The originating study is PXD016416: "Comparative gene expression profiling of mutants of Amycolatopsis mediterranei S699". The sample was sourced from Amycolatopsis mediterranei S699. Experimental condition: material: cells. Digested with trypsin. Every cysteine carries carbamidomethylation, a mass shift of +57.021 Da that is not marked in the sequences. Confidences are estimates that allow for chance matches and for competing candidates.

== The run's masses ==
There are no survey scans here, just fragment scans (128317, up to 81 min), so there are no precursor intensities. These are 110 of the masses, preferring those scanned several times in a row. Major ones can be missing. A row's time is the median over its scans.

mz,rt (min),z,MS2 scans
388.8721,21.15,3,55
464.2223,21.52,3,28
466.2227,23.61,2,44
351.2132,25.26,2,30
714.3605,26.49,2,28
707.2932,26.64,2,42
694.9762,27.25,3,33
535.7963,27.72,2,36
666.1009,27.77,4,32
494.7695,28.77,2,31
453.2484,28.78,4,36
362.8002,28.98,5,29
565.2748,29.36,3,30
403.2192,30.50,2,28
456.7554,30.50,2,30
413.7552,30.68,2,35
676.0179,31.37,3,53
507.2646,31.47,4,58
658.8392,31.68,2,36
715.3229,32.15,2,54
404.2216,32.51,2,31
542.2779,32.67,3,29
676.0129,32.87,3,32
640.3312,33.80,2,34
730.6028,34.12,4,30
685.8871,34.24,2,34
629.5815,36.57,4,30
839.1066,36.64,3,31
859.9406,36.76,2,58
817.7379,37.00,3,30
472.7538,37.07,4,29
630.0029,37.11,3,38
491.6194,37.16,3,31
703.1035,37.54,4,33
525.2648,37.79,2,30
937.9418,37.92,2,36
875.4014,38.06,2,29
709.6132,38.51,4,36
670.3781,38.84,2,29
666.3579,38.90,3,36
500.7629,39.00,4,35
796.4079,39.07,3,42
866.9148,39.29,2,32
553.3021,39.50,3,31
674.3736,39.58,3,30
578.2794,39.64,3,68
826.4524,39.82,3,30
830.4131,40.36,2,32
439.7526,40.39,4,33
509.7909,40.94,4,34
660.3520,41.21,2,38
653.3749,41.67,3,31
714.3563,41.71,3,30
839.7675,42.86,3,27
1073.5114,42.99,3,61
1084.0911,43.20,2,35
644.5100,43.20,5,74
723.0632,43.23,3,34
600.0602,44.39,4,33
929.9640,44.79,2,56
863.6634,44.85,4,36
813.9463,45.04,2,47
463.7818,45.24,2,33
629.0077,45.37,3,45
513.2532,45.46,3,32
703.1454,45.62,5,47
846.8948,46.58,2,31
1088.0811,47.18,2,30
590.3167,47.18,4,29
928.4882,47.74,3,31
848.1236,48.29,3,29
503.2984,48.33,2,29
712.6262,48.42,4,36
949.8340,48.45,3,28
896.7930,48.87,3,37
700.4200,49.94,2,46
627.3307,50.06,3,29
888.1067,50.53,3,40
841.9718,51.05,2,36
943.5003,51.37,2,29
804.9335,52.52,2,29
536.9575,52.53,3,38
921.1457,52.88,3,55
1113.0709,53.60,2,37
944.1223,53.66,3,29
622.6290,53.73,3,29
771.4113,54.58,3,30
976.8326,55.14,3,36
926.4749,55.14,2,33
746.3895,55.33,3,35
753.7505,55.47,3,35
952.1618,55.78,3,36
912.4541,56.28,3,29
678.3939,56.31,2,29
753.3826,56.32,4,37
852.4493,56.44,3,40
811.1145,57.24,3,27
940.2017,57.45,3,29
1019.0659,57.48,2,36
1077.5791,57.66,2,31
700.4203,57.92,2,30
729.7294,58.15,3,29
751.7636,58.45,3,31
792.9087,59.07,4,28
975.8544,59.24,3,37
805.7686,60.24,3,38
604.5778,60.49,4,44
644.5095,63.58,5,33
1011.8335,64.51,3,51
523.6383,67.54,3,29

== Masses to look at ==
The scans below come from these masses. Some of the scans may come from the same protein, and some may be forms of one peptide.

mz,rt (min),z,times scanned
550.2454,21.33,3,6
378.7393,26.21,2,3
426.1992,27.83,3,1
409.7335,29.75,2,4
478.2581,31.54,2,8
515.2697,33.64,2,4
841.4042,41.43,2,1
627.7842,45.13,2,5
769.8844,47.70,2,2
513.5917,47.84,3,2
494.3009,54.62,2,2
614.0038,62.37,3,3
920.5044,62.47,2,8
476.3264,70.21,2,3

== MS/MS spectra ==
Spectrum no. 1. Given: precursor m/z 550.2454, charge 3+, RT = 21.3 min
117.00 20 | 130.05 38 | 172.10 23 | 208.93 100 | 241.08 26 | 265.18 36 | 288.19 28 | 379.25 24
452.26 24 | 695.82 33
First choice: (+42.01)-SEAETHEQENPHAK 60%; else anything else 40%
Protein: ATP synthase protein I (RAM_39975, A0A9R0P598), if the peptide is right
Labelled peaks: {"130.05": "b1", "241.08": "b2-H2O", "452.26": "y4", "695.82": "y12^2+"}

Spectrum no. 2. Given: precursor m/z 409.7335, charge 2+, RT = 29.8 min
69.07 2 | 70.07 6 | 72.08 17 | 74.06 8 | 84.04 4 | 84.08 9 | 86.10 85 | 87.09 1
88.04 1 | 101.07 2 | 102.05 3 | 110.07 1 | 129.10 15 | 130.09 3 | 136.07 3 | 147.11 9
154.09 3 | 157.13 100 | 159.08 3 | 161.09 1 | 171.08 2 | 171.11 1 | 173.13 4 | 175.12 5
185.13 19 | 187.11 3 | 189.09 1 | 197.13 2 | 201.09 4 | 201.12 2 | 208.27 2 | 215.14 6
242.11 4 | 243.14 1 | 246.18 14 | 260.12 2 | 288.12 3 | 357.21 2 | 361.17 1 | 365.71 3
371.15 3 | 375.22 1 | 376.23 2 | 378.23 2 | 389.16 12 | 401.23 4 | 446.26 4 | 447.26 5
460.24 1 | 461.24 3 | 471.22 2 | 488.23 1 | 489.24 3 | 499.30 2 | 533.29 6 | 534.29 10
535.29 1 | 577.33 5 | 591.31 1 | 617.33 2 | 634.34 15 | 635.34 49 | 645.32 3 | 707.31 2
First choice: AITSAEVK 99%
Protein: DUF4177 domain-containing protein (RAM_10370, A0A9R0NTX1)
Labelled peaks: {"72.08": "immonium V", "74.06": "immonium T", "84.04": "immonium E-H2O", "84.08": "immonium K-NH3", "86.10": "immonium L/I", "102.05": "immonium E", "129.10": "y1-H2O", "130.09": "y1-NH3", "147.11": "y1", "157.13": "a2", "159.08": "internal SA", "161.09": "internal TS-CO", "171.08": "internal TS-H2O", "185.13": "b2", "189.09": "internal TS", "197.13": "internal IT-H2O", "201.09": "internal AE", "215.14": "internal IT", "242.11": "internal TSA-H2O", "246.18": "y2", "260.12": "internal TSA", "288.12": "internal SAE", "357.21": "y3-H2O", "375.22": "y3", "389.16": "internal TSAE", "446.26": "y4", "533.29": "y5", "634.34": "y6"}

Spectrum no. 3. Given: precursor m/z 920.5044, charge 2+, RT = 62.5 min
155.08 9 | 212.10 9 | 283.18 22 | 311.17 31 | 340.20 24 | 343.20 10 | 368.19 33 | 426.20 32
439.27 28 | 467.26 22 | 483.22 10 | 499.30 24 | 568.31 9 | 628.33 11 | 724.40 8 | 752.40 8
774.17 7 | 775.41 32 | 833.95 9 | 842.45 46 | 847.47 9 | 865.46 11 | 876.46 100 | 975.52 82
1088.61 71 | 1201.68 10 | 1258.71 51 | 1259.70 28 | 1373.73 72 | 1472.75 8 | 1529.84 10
First choice: VGPGGVDGLLVTFERPVQ 99%
Protein: DUF4177 domain-containing protein (RAM_10370, A0A9R0NTX1)
Labelled peaks: {"155.08": "internal GP", "212.10": "internal GPG", "283.18": "a4", "311.17": "b4", "340.20": "a5", "343.20": "y3", "368.19": "b5", "426.20": "internal PGGVD", "439.27": "a6", "467.26": "b6", "483.22": "internal PGGVDG", "499.30": "y4", "724.40": "a9", "752.40": "b9", "775.41": "y6", "833.95": "y16-NH3^2+", "842.45": "y16^2+", "847.47": "b17^2+", "876.46": "y7", "975.52": "y8", "1088.61": "y9", "1201.68": "y10", "1258.71": "y11", "1373.73": "y12", "1529.84": "y14"}

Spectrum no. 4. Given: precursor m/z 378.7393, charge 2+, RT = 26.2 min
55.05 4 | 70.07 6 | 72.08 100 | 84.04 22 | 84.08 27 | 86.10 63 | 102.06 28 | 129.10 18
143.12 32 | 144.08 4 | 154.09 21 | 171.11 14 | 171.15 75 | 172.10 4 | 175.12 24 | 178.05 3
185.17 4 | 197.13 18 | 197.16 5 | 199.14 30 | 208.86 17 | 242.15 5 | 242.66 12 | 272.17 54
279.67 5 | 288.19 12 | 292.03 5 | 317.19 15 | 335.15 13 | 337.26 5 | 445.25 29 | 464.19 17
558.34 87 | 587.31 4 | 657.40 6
First choice: VVLQAAR 99%
Protein: ATP synthase protein I (RAM_39975, A0A9R0P598)
Labelled peaks: {"72.08": "immonium V", "84.04": "immonium Q-NH3", "86.10": "immonium L/I", "171.15": "a2", "175.12": "y1", "199.14": "b2", "242.15": "internal LQ", "279.67": "y5^2+", "317.19": "y3", "445.25": "y4", "558.34": "y5", "657.40": "y6"}

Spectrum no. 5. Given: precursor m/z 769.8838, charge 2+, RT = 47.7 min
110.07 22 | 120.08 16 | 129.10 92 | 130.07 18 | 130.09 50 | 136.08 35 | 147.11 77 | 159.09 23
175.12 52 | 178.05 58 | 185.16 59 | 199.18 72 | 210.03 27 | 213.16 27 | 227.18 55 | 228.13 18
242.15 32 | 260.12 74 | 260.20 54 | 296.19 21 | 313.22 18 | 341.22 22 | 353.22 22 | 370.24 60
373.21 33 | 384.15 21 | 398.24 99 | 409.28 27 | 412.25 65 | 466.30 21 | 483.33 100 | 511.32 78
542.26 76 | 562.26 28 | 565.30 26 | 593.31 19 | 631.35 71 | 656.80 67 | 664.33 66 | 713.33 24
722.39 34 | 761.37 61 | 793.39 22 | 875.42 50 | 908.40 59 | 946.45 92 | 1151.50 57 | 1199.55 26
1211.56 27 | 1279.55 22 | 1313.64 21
First choice: LLNDHAEDGWQLK 99%
Protein: DUF4177 domain-containing protein (RAM_10370, A0A9R0NTX1)
Labelled peaks: {"110.07": "immonium H", "129.10": "y1-H2O", "130.09": "y1-NH3", "147.11": "y1", "159.09": "immonium W", "199.18": "a2", "227.18": "b2", "228.13": "internal LN", "242.15": "internal QL", "260.20": "y2", "313.22": "a3", "341.22": "b3", "370.24": "y3-H2O", "542.26": "y9^2+", "593.31": "b5", "631.35": "y5", "656.80": "y11^2+", "664.33": "b6", "713.33": "y12^2+", "761.37": "precursor-NH3^2+", "793.39": "b7", "875.42": "y7", "908.40": "b8", "946.45": "y8", "1151.50": "b10", "1279.55": "b11"}

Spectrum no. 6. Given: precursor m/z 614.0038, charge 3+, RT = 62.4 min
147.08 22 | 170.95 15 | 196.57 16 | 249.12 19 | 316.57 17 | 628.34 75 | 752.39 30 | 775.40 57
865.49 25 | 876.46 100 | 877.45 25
The same neutral mass as scan 3, at another charge and at about the same time. Shared peaks include that scan's b9, y6 and y7.
First choice: VGPGGVDGLLVTFERPVQ 90%
Protein: DUF4177 domain-containing protein (RAM_10370, A0A9R0NTX1)
Labelled peaks: {"147.08": "y1", "249.12": "internal TF", "628.34": "y5", "752.39": "b9", "775.40": "y6", "865.49": "b10", "876.46": "y7"}

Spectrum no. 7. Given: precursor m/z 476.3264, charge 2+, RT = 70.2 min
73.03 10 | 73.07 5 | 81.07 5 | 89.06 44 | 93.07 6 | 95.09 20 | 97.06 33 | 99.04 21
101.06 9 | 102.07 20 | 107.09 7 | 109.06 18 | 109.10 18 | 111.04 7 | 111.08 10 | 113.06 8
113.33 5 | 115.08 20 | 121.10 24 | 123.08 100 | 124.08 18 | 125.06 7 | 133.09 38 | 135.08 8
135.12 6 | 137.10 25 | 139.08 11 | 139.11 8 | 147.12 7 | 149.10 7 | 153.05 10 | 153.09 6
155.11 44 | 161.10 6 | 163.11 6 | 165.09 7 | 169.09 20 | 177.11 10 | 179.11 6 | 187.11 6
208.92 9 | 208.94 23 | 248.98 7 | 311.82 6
First choice: unidentified

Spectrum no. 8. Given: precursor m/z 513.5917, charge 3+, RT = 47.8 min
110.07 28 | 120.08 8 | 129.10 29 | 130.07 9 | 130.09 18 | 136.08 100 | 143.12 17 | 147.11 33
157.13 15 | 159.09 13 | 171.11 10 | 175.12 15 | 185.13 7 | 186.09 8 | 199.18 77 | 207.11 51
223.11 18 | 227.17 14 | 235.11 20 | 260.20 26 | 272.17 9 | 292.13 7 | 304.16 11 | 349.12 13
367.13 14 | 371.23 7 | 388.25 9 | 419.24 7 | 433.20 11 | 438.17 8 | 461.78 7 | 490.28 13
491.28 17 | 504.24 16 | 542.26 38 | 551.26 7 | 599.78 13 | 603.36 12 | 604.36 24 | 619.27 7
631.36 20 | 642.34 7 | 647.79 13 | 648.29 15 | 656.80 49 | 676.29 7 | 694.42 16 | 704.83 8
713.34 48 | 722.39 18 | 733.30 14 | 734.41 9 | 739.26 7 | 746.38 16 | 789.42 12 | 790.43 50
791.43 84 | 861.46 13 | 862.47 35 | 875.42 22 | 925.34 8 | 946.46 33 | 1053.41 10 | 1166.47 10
The same neutral mass as scan 5, in a different charge state and at about the same time. The peaks in common include that scan's y1, y2, y5, y7, y8, y9^2+, y11^2+ and y12^2+.
First choice: LLNDHAEDGWQLK 99%
Protein: DUF4177 domain-containing protein (RAM_10370, A0A9R0NTX1)
Labelled peaks: {"110.07": "immonium H", "129.10": "y1-H2O", "130.09": "y1-NH3", "147.11": "y1", "159.09": "immonium W", "199.18": "a2", "227.17": "b2", "260.20": "y2", "367.13": "internal NDH", "371.23": "y3-NH3", "388.25": "y3", "438.17": "internal NDHA", "542.26": "y9^2+", "599.78": "y10^2+", "631.36": "y5", "647.79": "y11-H2O^2+", "648.29": "y11-NH3^2+", "656.80": "y11^2+", "704.83": "y12-NH3^2+", "713.34": "y12^2+", "746.38": "y6", "875.42": "y7", "946.46": "y8"}
Further peaks fit a co-eluting peptide: YAGELAFPR [z=2] - y1 175.12, b2 235.11, y2 272.17, b3 292.13, y3 419.24, y4 490.28, y5 603.36

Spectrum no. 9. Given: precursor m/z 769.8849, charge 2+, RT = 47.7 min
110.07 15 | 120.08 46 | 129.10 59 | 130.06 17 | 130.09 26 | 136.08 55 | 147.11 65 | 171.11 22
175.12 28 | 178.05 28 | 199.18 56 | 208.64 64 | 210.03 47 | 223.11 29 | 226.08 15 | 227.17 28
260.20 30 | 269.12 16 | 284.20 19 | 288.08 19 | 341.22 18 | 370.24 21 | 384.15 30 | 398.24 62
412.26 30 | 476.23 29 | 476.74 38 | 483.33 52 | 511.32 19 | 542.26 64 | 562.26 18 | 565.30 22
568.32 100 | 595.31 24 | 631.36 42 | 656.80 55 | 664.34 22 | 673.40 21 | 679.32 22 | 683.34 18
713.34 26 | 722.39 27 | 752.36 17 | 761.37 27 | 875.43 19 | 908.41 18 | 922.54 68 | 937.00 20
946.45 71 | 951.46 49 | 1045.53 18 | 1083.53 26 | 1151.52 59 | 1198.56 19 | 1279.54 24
The same neutral mass as scan 8, at another charge and at about the same time. The peaks in common include that scan's y1, y2, y5, y7, y8, y9^2+, y11^2+ and y12^2+.
First choice: LLNDHAEDGWQLK 99%
Protein: DUF4177 domain-containing protein (RAM_10370, A0A9R0NTX1)
Labelled peaks: {"110.07": "immonium H", "129.10": "y1-H2O", "130.09": "y1-NH3", "147.11": "y1", "199.18": "a2", "227.17": "b2", "260.20": "y2", "341.22": "b3", "370.24": "y3-H2O", "542.26": "y9^2+", "631.36": "y5", "656.80": "y11^2+", "664.34": "b6", "713.34": "y12^2+", "761.37": "precursor-NH3^2+", "875.43": "y7", "908.41": "b8", "946.45": "y8", "1083.53": "y9", "1151.52": "b10", "1198.56": "y10"}

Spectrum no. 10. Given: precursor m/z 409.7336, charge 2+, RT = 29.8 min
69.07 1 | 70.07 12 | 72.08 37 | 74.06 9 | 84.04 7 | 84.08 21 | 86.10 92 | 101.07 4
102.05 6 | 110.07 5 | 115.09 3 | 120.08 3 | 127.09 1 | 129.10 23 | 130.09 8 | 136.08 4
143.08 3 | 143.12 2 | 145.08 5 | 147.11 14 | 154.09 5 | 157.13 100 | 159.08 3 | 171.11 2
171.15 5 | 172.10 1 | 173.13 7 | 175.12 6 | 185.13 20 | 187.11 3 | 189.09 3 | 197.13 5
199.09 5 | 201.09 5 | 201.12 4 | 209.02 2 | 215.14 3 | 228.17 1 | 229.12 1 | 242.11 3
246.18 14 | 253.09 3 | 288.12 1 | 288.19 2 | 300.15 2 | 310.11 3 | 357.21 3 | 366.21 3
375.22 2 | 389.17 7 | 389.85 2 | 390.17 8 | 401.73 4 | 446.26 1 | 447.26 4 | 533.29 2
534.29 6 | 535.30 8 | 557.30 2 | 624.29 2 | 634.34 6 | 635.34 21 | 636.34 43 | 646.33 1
The same precursor as scan 2 and at about the same time. Shared peaks include that scan's b2, y1, y2, y3, y4, y5 and y6.
First choice: AITSAEVK 99%
Protein: DUF4177 domain-containing protein (RAM_10370, A0A9R0NTX1)
Labelled peaks: {"72.08": "immonium V", "74.06": "immonium T", "84.04": "immonium E-H2O", "84.08": "immonium K-NH3", "86.10": "immonium L/I", "102.05": "immonium E", "129.10": "y1-H2O", "130.09": "y1-NH3", "147.11": "y1", "157.13": "a2", "159.08": "internal SA", "185.13": "b2", "189.09": "internal TS", "197.13": "internal IT-H2O", "201.09": "internal AE", "201.12": "internal EV-CO", "215.14": "internal IT", "228.17": "y2-H2O", "229.12": "internal EV", "246.18": "y2", "288.12": "internal SAE", "300.15": "internal AEV", "357.21": "y3-H2O", "375.22": "y3", "389.17": "internal TSAE", "446.26": "y4", "533.29": "y5", "634.34": "y6"}

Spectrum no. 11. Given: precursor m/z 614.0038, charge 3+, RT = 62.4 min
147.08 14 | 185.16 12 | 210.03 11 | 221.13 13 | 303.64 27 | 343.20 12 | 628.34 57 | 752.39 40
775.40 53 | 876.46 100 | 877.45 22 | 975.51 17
The same precursor as scan 6 and at about the same time. Shared peaks include scan 6's b9, y1, y5, y6 and y7.
First choice: VGPGGVDGLLVTFERPVQ 90%
Protein: DUF4177 domain-containing protein (RAM_10370, A0A9R0NTX1)
Labelled peaks: {"147.08": "y1", "343.20": "y3", "628.34": "y5", "752.39": "b9", "775.40": "y6", "876.46": "y7", "975.51": "y8"}

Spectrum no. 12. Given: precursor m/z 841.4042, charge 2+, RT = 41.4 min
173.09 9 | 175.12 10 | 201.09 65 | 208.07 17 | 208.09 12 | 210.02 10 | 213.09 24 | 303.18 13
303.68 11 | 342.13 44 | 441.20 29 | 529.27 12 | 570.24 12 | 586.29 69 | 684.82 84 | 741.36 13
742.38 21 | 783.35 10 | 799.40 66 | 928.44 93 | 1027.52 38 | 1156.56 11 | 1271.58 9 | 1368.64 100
First choice: AEIPDEVEGGVGPEQR 99%
Protein: RNA polymerase sigma-70 factor, ECF subfamily protein (RAM_03925, A0A9R0NRJ4)
Labelled peaks: {"173.09": "a2", "175.12": "y1", "201.09": "b2", "213.09": "internal PD", "303.18": "y2", "342.13": "internal PDE", "441.20": "internal PDEV", "529.27": "y4", "570.24": "internal PDEVE", "586.29": "y5", "684.82": "y13^2+", "741.36": "y14^2+", "742.38": "y7", "799.40": "y8", "928.44": "y9", "1027.52": "y10", "1156.56": "y11", "1271.58": "y12", "1368.64": "y13"}

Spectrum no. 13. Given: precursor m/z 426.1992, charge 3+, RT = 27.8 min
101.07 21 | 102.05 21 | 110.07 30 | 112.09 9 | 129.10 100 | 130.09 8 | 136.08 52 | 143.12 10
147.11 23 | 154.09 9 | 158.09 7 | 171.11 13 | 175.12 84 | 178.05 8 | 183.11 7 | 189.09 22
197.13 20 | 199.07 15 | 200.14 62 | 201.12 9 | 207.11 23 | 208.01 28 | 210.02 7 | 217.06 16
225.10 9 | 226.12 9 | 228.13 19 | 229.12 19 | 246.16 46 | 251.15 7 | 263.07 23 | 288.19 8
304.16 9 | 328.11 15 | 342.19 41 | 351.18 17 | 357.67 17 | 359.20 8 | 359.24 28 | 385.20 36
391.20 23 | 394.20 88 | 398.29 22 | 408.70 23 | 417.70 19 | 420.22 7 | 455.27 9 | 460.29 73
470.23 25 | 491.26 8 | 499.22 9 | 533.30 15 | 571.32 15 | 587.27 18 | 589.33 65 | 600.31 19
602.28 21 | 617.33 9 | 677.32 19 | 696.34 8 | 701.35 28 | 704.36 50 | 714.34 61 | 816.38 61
First choice: not identified

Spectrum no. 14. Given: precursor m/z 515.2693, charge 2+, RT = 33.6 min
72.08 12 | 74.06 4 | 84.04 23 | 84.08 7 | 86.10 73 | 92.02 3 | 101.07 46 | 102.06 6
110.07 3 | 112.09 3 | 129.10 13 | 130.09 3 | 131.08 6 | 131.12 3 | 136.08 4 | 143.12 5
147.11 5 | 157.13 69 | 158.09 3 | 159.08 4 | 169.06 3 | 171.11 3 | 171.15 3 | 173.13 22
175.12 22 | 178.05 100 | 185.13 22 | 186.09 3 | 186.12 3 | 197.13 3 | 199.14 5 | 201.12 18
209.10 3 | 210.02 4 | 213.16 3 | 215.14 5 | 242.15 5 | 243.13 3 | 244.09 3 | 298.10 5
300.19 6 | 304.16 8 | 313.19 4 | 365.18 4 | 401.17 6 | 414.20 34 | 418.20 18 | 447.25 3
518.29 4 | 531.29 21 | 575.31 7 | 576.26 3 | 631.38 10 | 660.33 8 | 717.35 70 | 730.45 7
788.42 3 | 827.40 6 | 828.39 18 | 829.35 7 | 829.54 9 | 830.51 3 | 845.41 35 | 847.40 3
First choice: ALQGELNER 99%
Protein: RNA polymerase sigma-70 factor, ECF subfamily protein (RAM_03925, A0A9R0NRJ4)
Labelled peaks: {"84.04": "immonium E-H2O", "86.10": "immonium L/I", "101.07": "immonium Q", "102.06": "immonium E", "112.09": "immonium R-NH3", "157.13": "a2", "158.09": "y1-NH3", "175.12": "y1", "185.13": "b2", "186.09": "internal QG", "215.14": "internal EL-CO", "242.15": "internal LQ", "243.13": "internal EL", "244.09": "internal NE", "304.16": "y2", "313.19": "b3", "401.17": "y3-NH3", "414.20": "y7-H2O^2+", "418.20": "y3", "531.29": "y4", "660.33": "y5", "717.35": "y6", "827.40": "y7-H2O", "828.39": "y7-NH3", "845.41": "y7"}

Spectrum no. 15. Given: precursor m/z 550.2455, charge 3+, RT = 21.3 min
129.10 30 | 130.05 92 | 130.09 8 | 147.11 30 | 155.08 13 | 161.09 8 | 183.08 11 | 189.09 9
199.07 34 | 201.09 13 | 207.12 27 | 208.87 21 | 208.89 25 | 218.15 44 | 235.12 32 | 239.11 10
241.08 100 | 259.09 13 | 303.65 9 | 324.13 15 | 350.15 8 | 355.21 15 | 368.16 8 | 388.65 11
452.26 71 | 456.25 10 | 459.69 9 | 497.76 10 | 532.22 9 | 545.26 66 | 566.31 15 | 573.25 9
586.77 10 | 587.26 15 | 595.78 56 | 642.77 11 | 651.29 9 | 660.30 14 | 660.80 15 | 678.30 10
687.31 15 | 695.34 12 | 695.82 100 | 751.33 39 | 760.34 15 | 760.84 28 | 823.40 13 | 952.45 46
First choice: (+42.01)-SEAETHEQENPHAK 99%
Protein: ATP synthase protein I (RAM_39975, A0A9R0P598)
Labelled peaks: {"129.10": "y1-H2O", "130.05": "b1", "130.09": "y1-NH3", "147.11": "y1", "183.08": "internal EA-H2O", "201.09": "internal EA", "207.12": "internal PH-CO", "218.15": "y2", "235.12": "internal PH", "239.11": "internal TH", "241.08": "b2-H2O", "259.09": "b2", "350.15": "internal ETH-H2O", "355.21": "y3", "368.16": "internal ETH", "452.26": "y4", "545.26": "y9^2+", "566.31": "y5", "595.78": "y10^2+", "651.29": "y11-H2O^2+", "660.30": "y11^2+", "660.80": "y11^2+ isotope", "687.31": "y12-NH3^2+", "695.82": "y12^2+", "751.33": "y13-H2O^2+", "760.34": "y13^2+", "823.40": "y7", "952.45": "y8"}

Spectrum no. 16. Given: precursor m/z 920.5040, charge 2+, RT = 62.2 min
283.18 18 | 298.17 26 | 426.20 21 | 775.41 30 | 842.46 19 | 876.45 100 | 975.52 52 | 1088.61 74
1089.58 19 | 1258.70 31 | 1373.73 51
Same precursor as scan 3 and at about the same time. The peaks in common include scan 3's y6, y7, y8, y9, y11, y12 and y16^2+.
First choice: VGPGGVDGLLVTFERPVQ 90%
Protein: DUF4177 domain-containing protein (RAM_10370, A0A9R0NTX1)
Labelled peaks: {"426.20": "internal PGGVD", "775.41": "y6", "842.46": "y16^2+", "876.45": "y7", "975.52": "y8", "1088.61": "y9", "1258.70": "y11", "1373.73": "y12"}

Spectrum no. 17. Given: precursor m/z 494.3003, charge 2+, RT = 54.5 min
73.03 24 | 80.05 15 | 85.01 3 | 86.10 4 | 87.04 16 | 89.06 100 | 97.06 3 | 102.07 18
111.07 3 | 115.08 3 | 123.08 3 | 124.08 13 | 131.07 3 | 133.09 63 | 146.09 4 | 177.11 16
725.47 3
First choice: no peptide assigned

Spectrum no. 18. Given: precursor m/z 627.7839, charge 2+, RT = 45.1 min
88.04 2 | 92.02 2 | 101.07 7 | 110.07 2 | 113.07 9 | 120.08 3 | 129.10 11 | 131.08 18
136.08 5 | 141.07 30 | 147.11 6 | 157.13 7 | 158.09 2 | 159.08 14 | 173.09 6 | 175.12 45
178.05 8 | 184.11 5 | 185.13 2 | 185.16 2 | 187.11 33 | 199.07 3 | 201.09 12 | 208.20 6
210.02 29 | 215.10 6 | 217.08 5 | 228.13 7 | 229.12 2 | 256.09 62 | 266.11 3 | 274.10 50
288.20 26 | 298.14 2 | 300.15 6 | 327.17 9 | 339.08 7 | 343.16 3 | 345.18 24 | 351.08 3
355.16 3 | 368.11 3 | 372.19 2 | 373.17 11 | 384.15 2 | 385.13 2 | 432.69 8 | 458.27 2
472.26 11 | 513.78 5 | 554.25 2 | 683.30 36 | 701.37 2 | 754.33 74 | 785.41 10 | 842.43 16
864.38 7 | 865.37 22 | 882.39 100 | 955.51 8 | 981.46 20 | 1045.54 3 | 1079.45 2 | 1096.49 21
First choice: unknown

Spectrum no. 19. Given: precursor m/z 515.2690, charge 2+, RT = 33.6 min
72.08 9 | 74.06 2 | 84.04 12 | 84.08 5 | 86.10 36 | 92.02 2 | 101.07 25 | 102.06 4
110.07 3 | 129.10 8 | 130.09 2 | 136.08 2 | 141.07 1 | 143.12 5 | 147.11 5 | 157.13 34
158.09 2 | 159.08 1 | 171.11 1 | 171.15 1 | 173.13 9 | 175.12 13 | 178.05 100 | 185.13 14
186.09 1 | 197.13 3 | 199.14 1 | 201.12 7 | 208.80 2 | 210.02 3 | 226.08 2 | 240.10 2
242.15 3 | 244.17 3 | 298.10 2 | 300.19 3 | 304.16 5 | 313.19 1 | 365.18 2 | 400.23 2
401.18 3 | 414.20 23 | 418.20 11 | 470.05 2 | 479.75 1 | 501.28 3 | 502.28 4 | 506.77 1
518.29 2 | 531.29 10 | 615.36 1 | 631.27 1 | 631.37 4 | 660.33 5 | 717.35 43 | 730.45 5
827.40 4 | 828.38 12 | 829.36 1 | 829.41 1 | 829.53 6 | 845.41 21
Same precursor as scan 14 and at about the same time. The peaks in common include that scan's b3, y1, y2, y3, y4, y5, y6 and y7.
First choice: ALQGELNER 99%
Protein: RNA polymerase sigma-70 factor, ECF subfamily protein (RAM_03925, A0A9R0NRJ4)
Labelled peaks: {"84.04": "immonium E-H2O", "86.10": "immonium L/I", "101.07": "immonium Q", "102.06": "immonium E", "157.13": "a2", "158.09": "y1-NH3", "175.12": "y1", "185.13": "b2", "186.09": "internal QG", "242.15": "internal LQ", "304.16": "y2", "313.19": "b3", "401.18": "y3-NH3", "414.20": "y7-H2O^2+", "418.20": "y3", "479.75": "y8^2+", "531.29": "y4", "660.33": "y5", "717.35": "y6", "827.40": "y7-H2O", "828.38": "y7-NH3", "845.41": "y7"}

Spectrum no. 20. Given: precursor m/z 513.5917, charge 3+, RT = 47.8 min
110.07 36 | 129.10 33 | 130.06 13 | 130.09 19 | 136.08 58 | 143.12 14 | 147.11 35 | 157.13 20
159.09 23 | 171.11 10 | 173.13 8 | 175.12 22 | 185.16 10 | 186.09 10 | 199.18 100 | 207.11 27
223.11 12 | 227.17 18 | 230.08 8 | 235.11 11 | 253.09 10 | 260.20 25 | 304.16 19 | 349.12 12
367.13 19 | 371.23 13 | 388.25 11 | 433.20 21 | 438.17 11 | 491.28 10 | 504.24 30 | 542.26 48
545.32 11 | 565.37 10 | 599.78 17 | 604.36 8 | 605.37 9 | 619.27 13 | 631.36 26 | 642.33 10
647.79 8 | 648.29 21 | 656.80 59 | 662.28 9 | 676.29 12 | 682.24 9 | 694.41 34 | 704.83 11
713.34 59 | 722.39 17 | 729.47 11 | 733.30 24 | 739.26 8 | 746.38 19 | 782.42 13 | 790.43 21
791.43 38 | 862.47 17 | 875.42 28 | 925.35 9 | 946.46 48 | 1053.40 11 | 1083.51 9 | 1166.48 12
The same precursor as scan 8 and at about the same time. Recurring here: scan 8's y5, y6, y7, y8, y9^2+, y10^2+, y11^2+ and y12^2+.
First choice: LLNDHAEDGWQLK 99%
Protein: DUF4177 domain-containing protein (RAM_10370, A0A9R0NTX1)
Labelled peaks: {"110.07": "immonium H", "129.10": "y1-H2O", "130.09": "y1-NH3", "147.11": "y1", "159.09": "immonium W", "199.18": "a2", "227.17": "b2", "230.08": "internal ND", "253.09": "internal DH", "260.20": "y2", "367.13": "internal NDH", "371.23": "y3-NH3", "388.25": "y3", "438.17": "internal NDHA", "542.26": "y9^2+", "599.78": "y10^2+", "631.36": "y5", "647.79": "y11-H2O^2+", "648.29": "y11-NH3^2+", "656.80": "y11^2+", "713.34": "y12^2+", "746.38": "y6", "875.42": "y7", "946.46": "y8", "1083.51": "y9"}

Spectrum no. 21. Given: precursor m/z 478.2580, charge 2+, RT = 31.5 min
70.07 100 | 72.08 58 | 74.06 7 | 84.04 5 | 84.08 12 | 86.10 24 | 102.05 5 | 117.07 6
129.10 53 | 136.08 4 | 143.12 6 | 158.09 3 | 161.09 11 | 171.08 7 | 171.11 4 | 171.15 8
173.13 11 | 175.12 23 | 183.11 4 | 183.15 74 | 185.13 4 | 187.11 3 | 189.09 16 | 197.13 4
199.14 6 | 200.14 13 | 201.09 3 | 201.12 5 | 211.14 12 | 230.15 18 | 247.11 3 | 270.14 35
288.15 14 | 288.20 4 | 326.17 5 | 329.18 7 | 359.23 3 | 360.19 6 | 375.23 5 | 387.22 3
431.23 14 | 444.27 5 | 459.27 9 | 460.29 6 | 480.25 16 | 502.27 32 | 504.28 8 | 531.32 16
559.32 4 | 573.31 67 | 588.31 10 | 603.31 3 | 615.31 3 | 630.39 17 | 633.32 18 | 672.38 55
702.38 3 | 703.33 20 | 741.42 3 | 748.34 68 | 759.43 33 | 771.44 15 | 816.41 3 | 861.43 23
First choice: no confident match

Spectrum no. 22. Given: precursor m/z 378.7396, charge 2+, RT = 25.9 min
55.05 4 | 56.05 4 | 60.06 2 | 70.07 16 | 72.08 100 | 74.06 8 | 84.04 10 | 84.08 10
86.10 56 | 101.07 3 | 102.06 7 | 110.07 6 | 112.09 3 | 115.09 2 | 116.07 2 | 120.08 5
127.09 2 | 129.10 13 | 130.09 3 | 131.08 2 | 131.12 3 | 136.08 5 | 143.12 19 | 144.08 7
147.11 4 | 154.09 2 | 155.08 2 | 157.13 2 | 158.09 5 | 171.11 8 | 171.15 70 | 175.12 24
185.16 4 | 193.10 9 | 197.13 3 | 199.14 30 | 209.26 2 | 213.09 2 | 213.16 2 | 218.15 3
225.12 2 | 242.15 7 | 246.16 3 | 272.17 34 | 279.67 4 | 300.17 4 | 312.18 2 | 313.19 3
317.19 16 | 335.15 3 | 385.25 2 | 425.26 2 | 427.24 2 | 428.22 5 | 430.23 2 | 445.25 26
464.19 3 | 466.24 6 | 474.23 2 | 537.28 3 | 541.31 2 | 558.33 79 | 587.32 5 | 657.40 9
The same precursor as scan 4 and at about the same time. The peaks in common include that scan's b2, y1, y3, y4, y5, y5^2+ and y6.
First choice: VVLQAAR 99%
Protein: ATP synthase protein I (RAM_39975, A0A9R0P598)
Labelled peaks: {"72.08": "immonium V", "84.04": "immonium Q-NH3", "86.10": "immonium L/I", "101.07": "immonium Q", "112.09": "immonium R-NH3", "158.09": "y1-NH3", "171.15": "a2", "175.12": "y1", "185.16": "internal VL-CO", "199.14": "b2", "213.16": "internal VL", "242.15": "internal LQ", "246.16": "y2", "279.67": "y5^2+", "300.17": "y3-NH3", "313.19": "internal LQA", "317.19": "y3", "427.24": "y4-H2O", "428.22": "y4-NH3", "445.25": "y4", "541.31": "y5-NH3", "558.33": "y5", "657.40": "y6"}

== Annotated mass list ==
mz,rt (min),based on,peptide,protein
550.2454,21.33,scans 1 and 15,(+42.01)-SEAETHEQENPHAK,ATP synthase protein I (A0A9R0P598)
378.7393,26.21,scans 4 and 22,VVLQAAR,ATP synthase protein I (A0A9R0P598)
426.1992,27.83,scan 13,unknown,-
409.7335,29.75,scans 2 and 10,AITSAEVK,DUF4177 domain-containing protein (A0A9R0NTX1)
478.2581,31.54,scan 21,unknown,-
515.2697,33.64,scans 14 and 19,ALQGELNER,"RNA polymerase sigma-70 factor, ECF subfamily protein (A0A9R0NRJ4)"
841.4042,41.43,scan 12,AEIPDEVEGGVGPEQR,"RNA polymerase sigma-70 factor, ECF subfamily protein (A0A9R0NRJ4)"
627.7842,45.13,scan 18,unknown,-
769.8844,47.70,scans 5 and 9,LLNDHAEDGWQLK,DUF4177 domain-containing protein (A0A9R0NTX1)
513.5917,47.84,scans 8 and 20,LLNDHAEDGWQLK,DUF4177 domain-containing protein (A0A9R0NTX1)
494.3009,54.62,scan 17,unknown,-
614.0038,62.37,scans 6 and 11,VGPGGVDGLLVTFERPVQ,DUF4177 domain-containing protein (A0A9R0NTX1)
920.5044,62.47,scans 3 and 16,VGPGGVDGLLVTFERPVQ,DUF4177 domain-containing protein (A0A9R0NTX1)
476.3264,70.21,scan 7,unknown,-

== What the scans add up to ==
- Scans 2, 3, 5, 6, 8, 9, 10, 11, 16 and 20: 3 peptides of DUF4177 domain-containing protein (RAM_10370, A0A9R0NTX1). These scans cover residues 28-48 and 51-68 of its 68 residues.
- Scans 4, 15 and 22: 2 peptides of ATP synthase protein I (RAM_39975, A0A9R0P598). These scans cover residues 2-22 of its 147 residues. Scan 1 may belong here too.
- Scans 12, 14 and 19: 2 peptides of RNA polymerase sigma-70 factor, ECF subfamily protein (RAM_03925, A0A9R0NRJ4). These scans cover residues 39-63 of its 124 residues.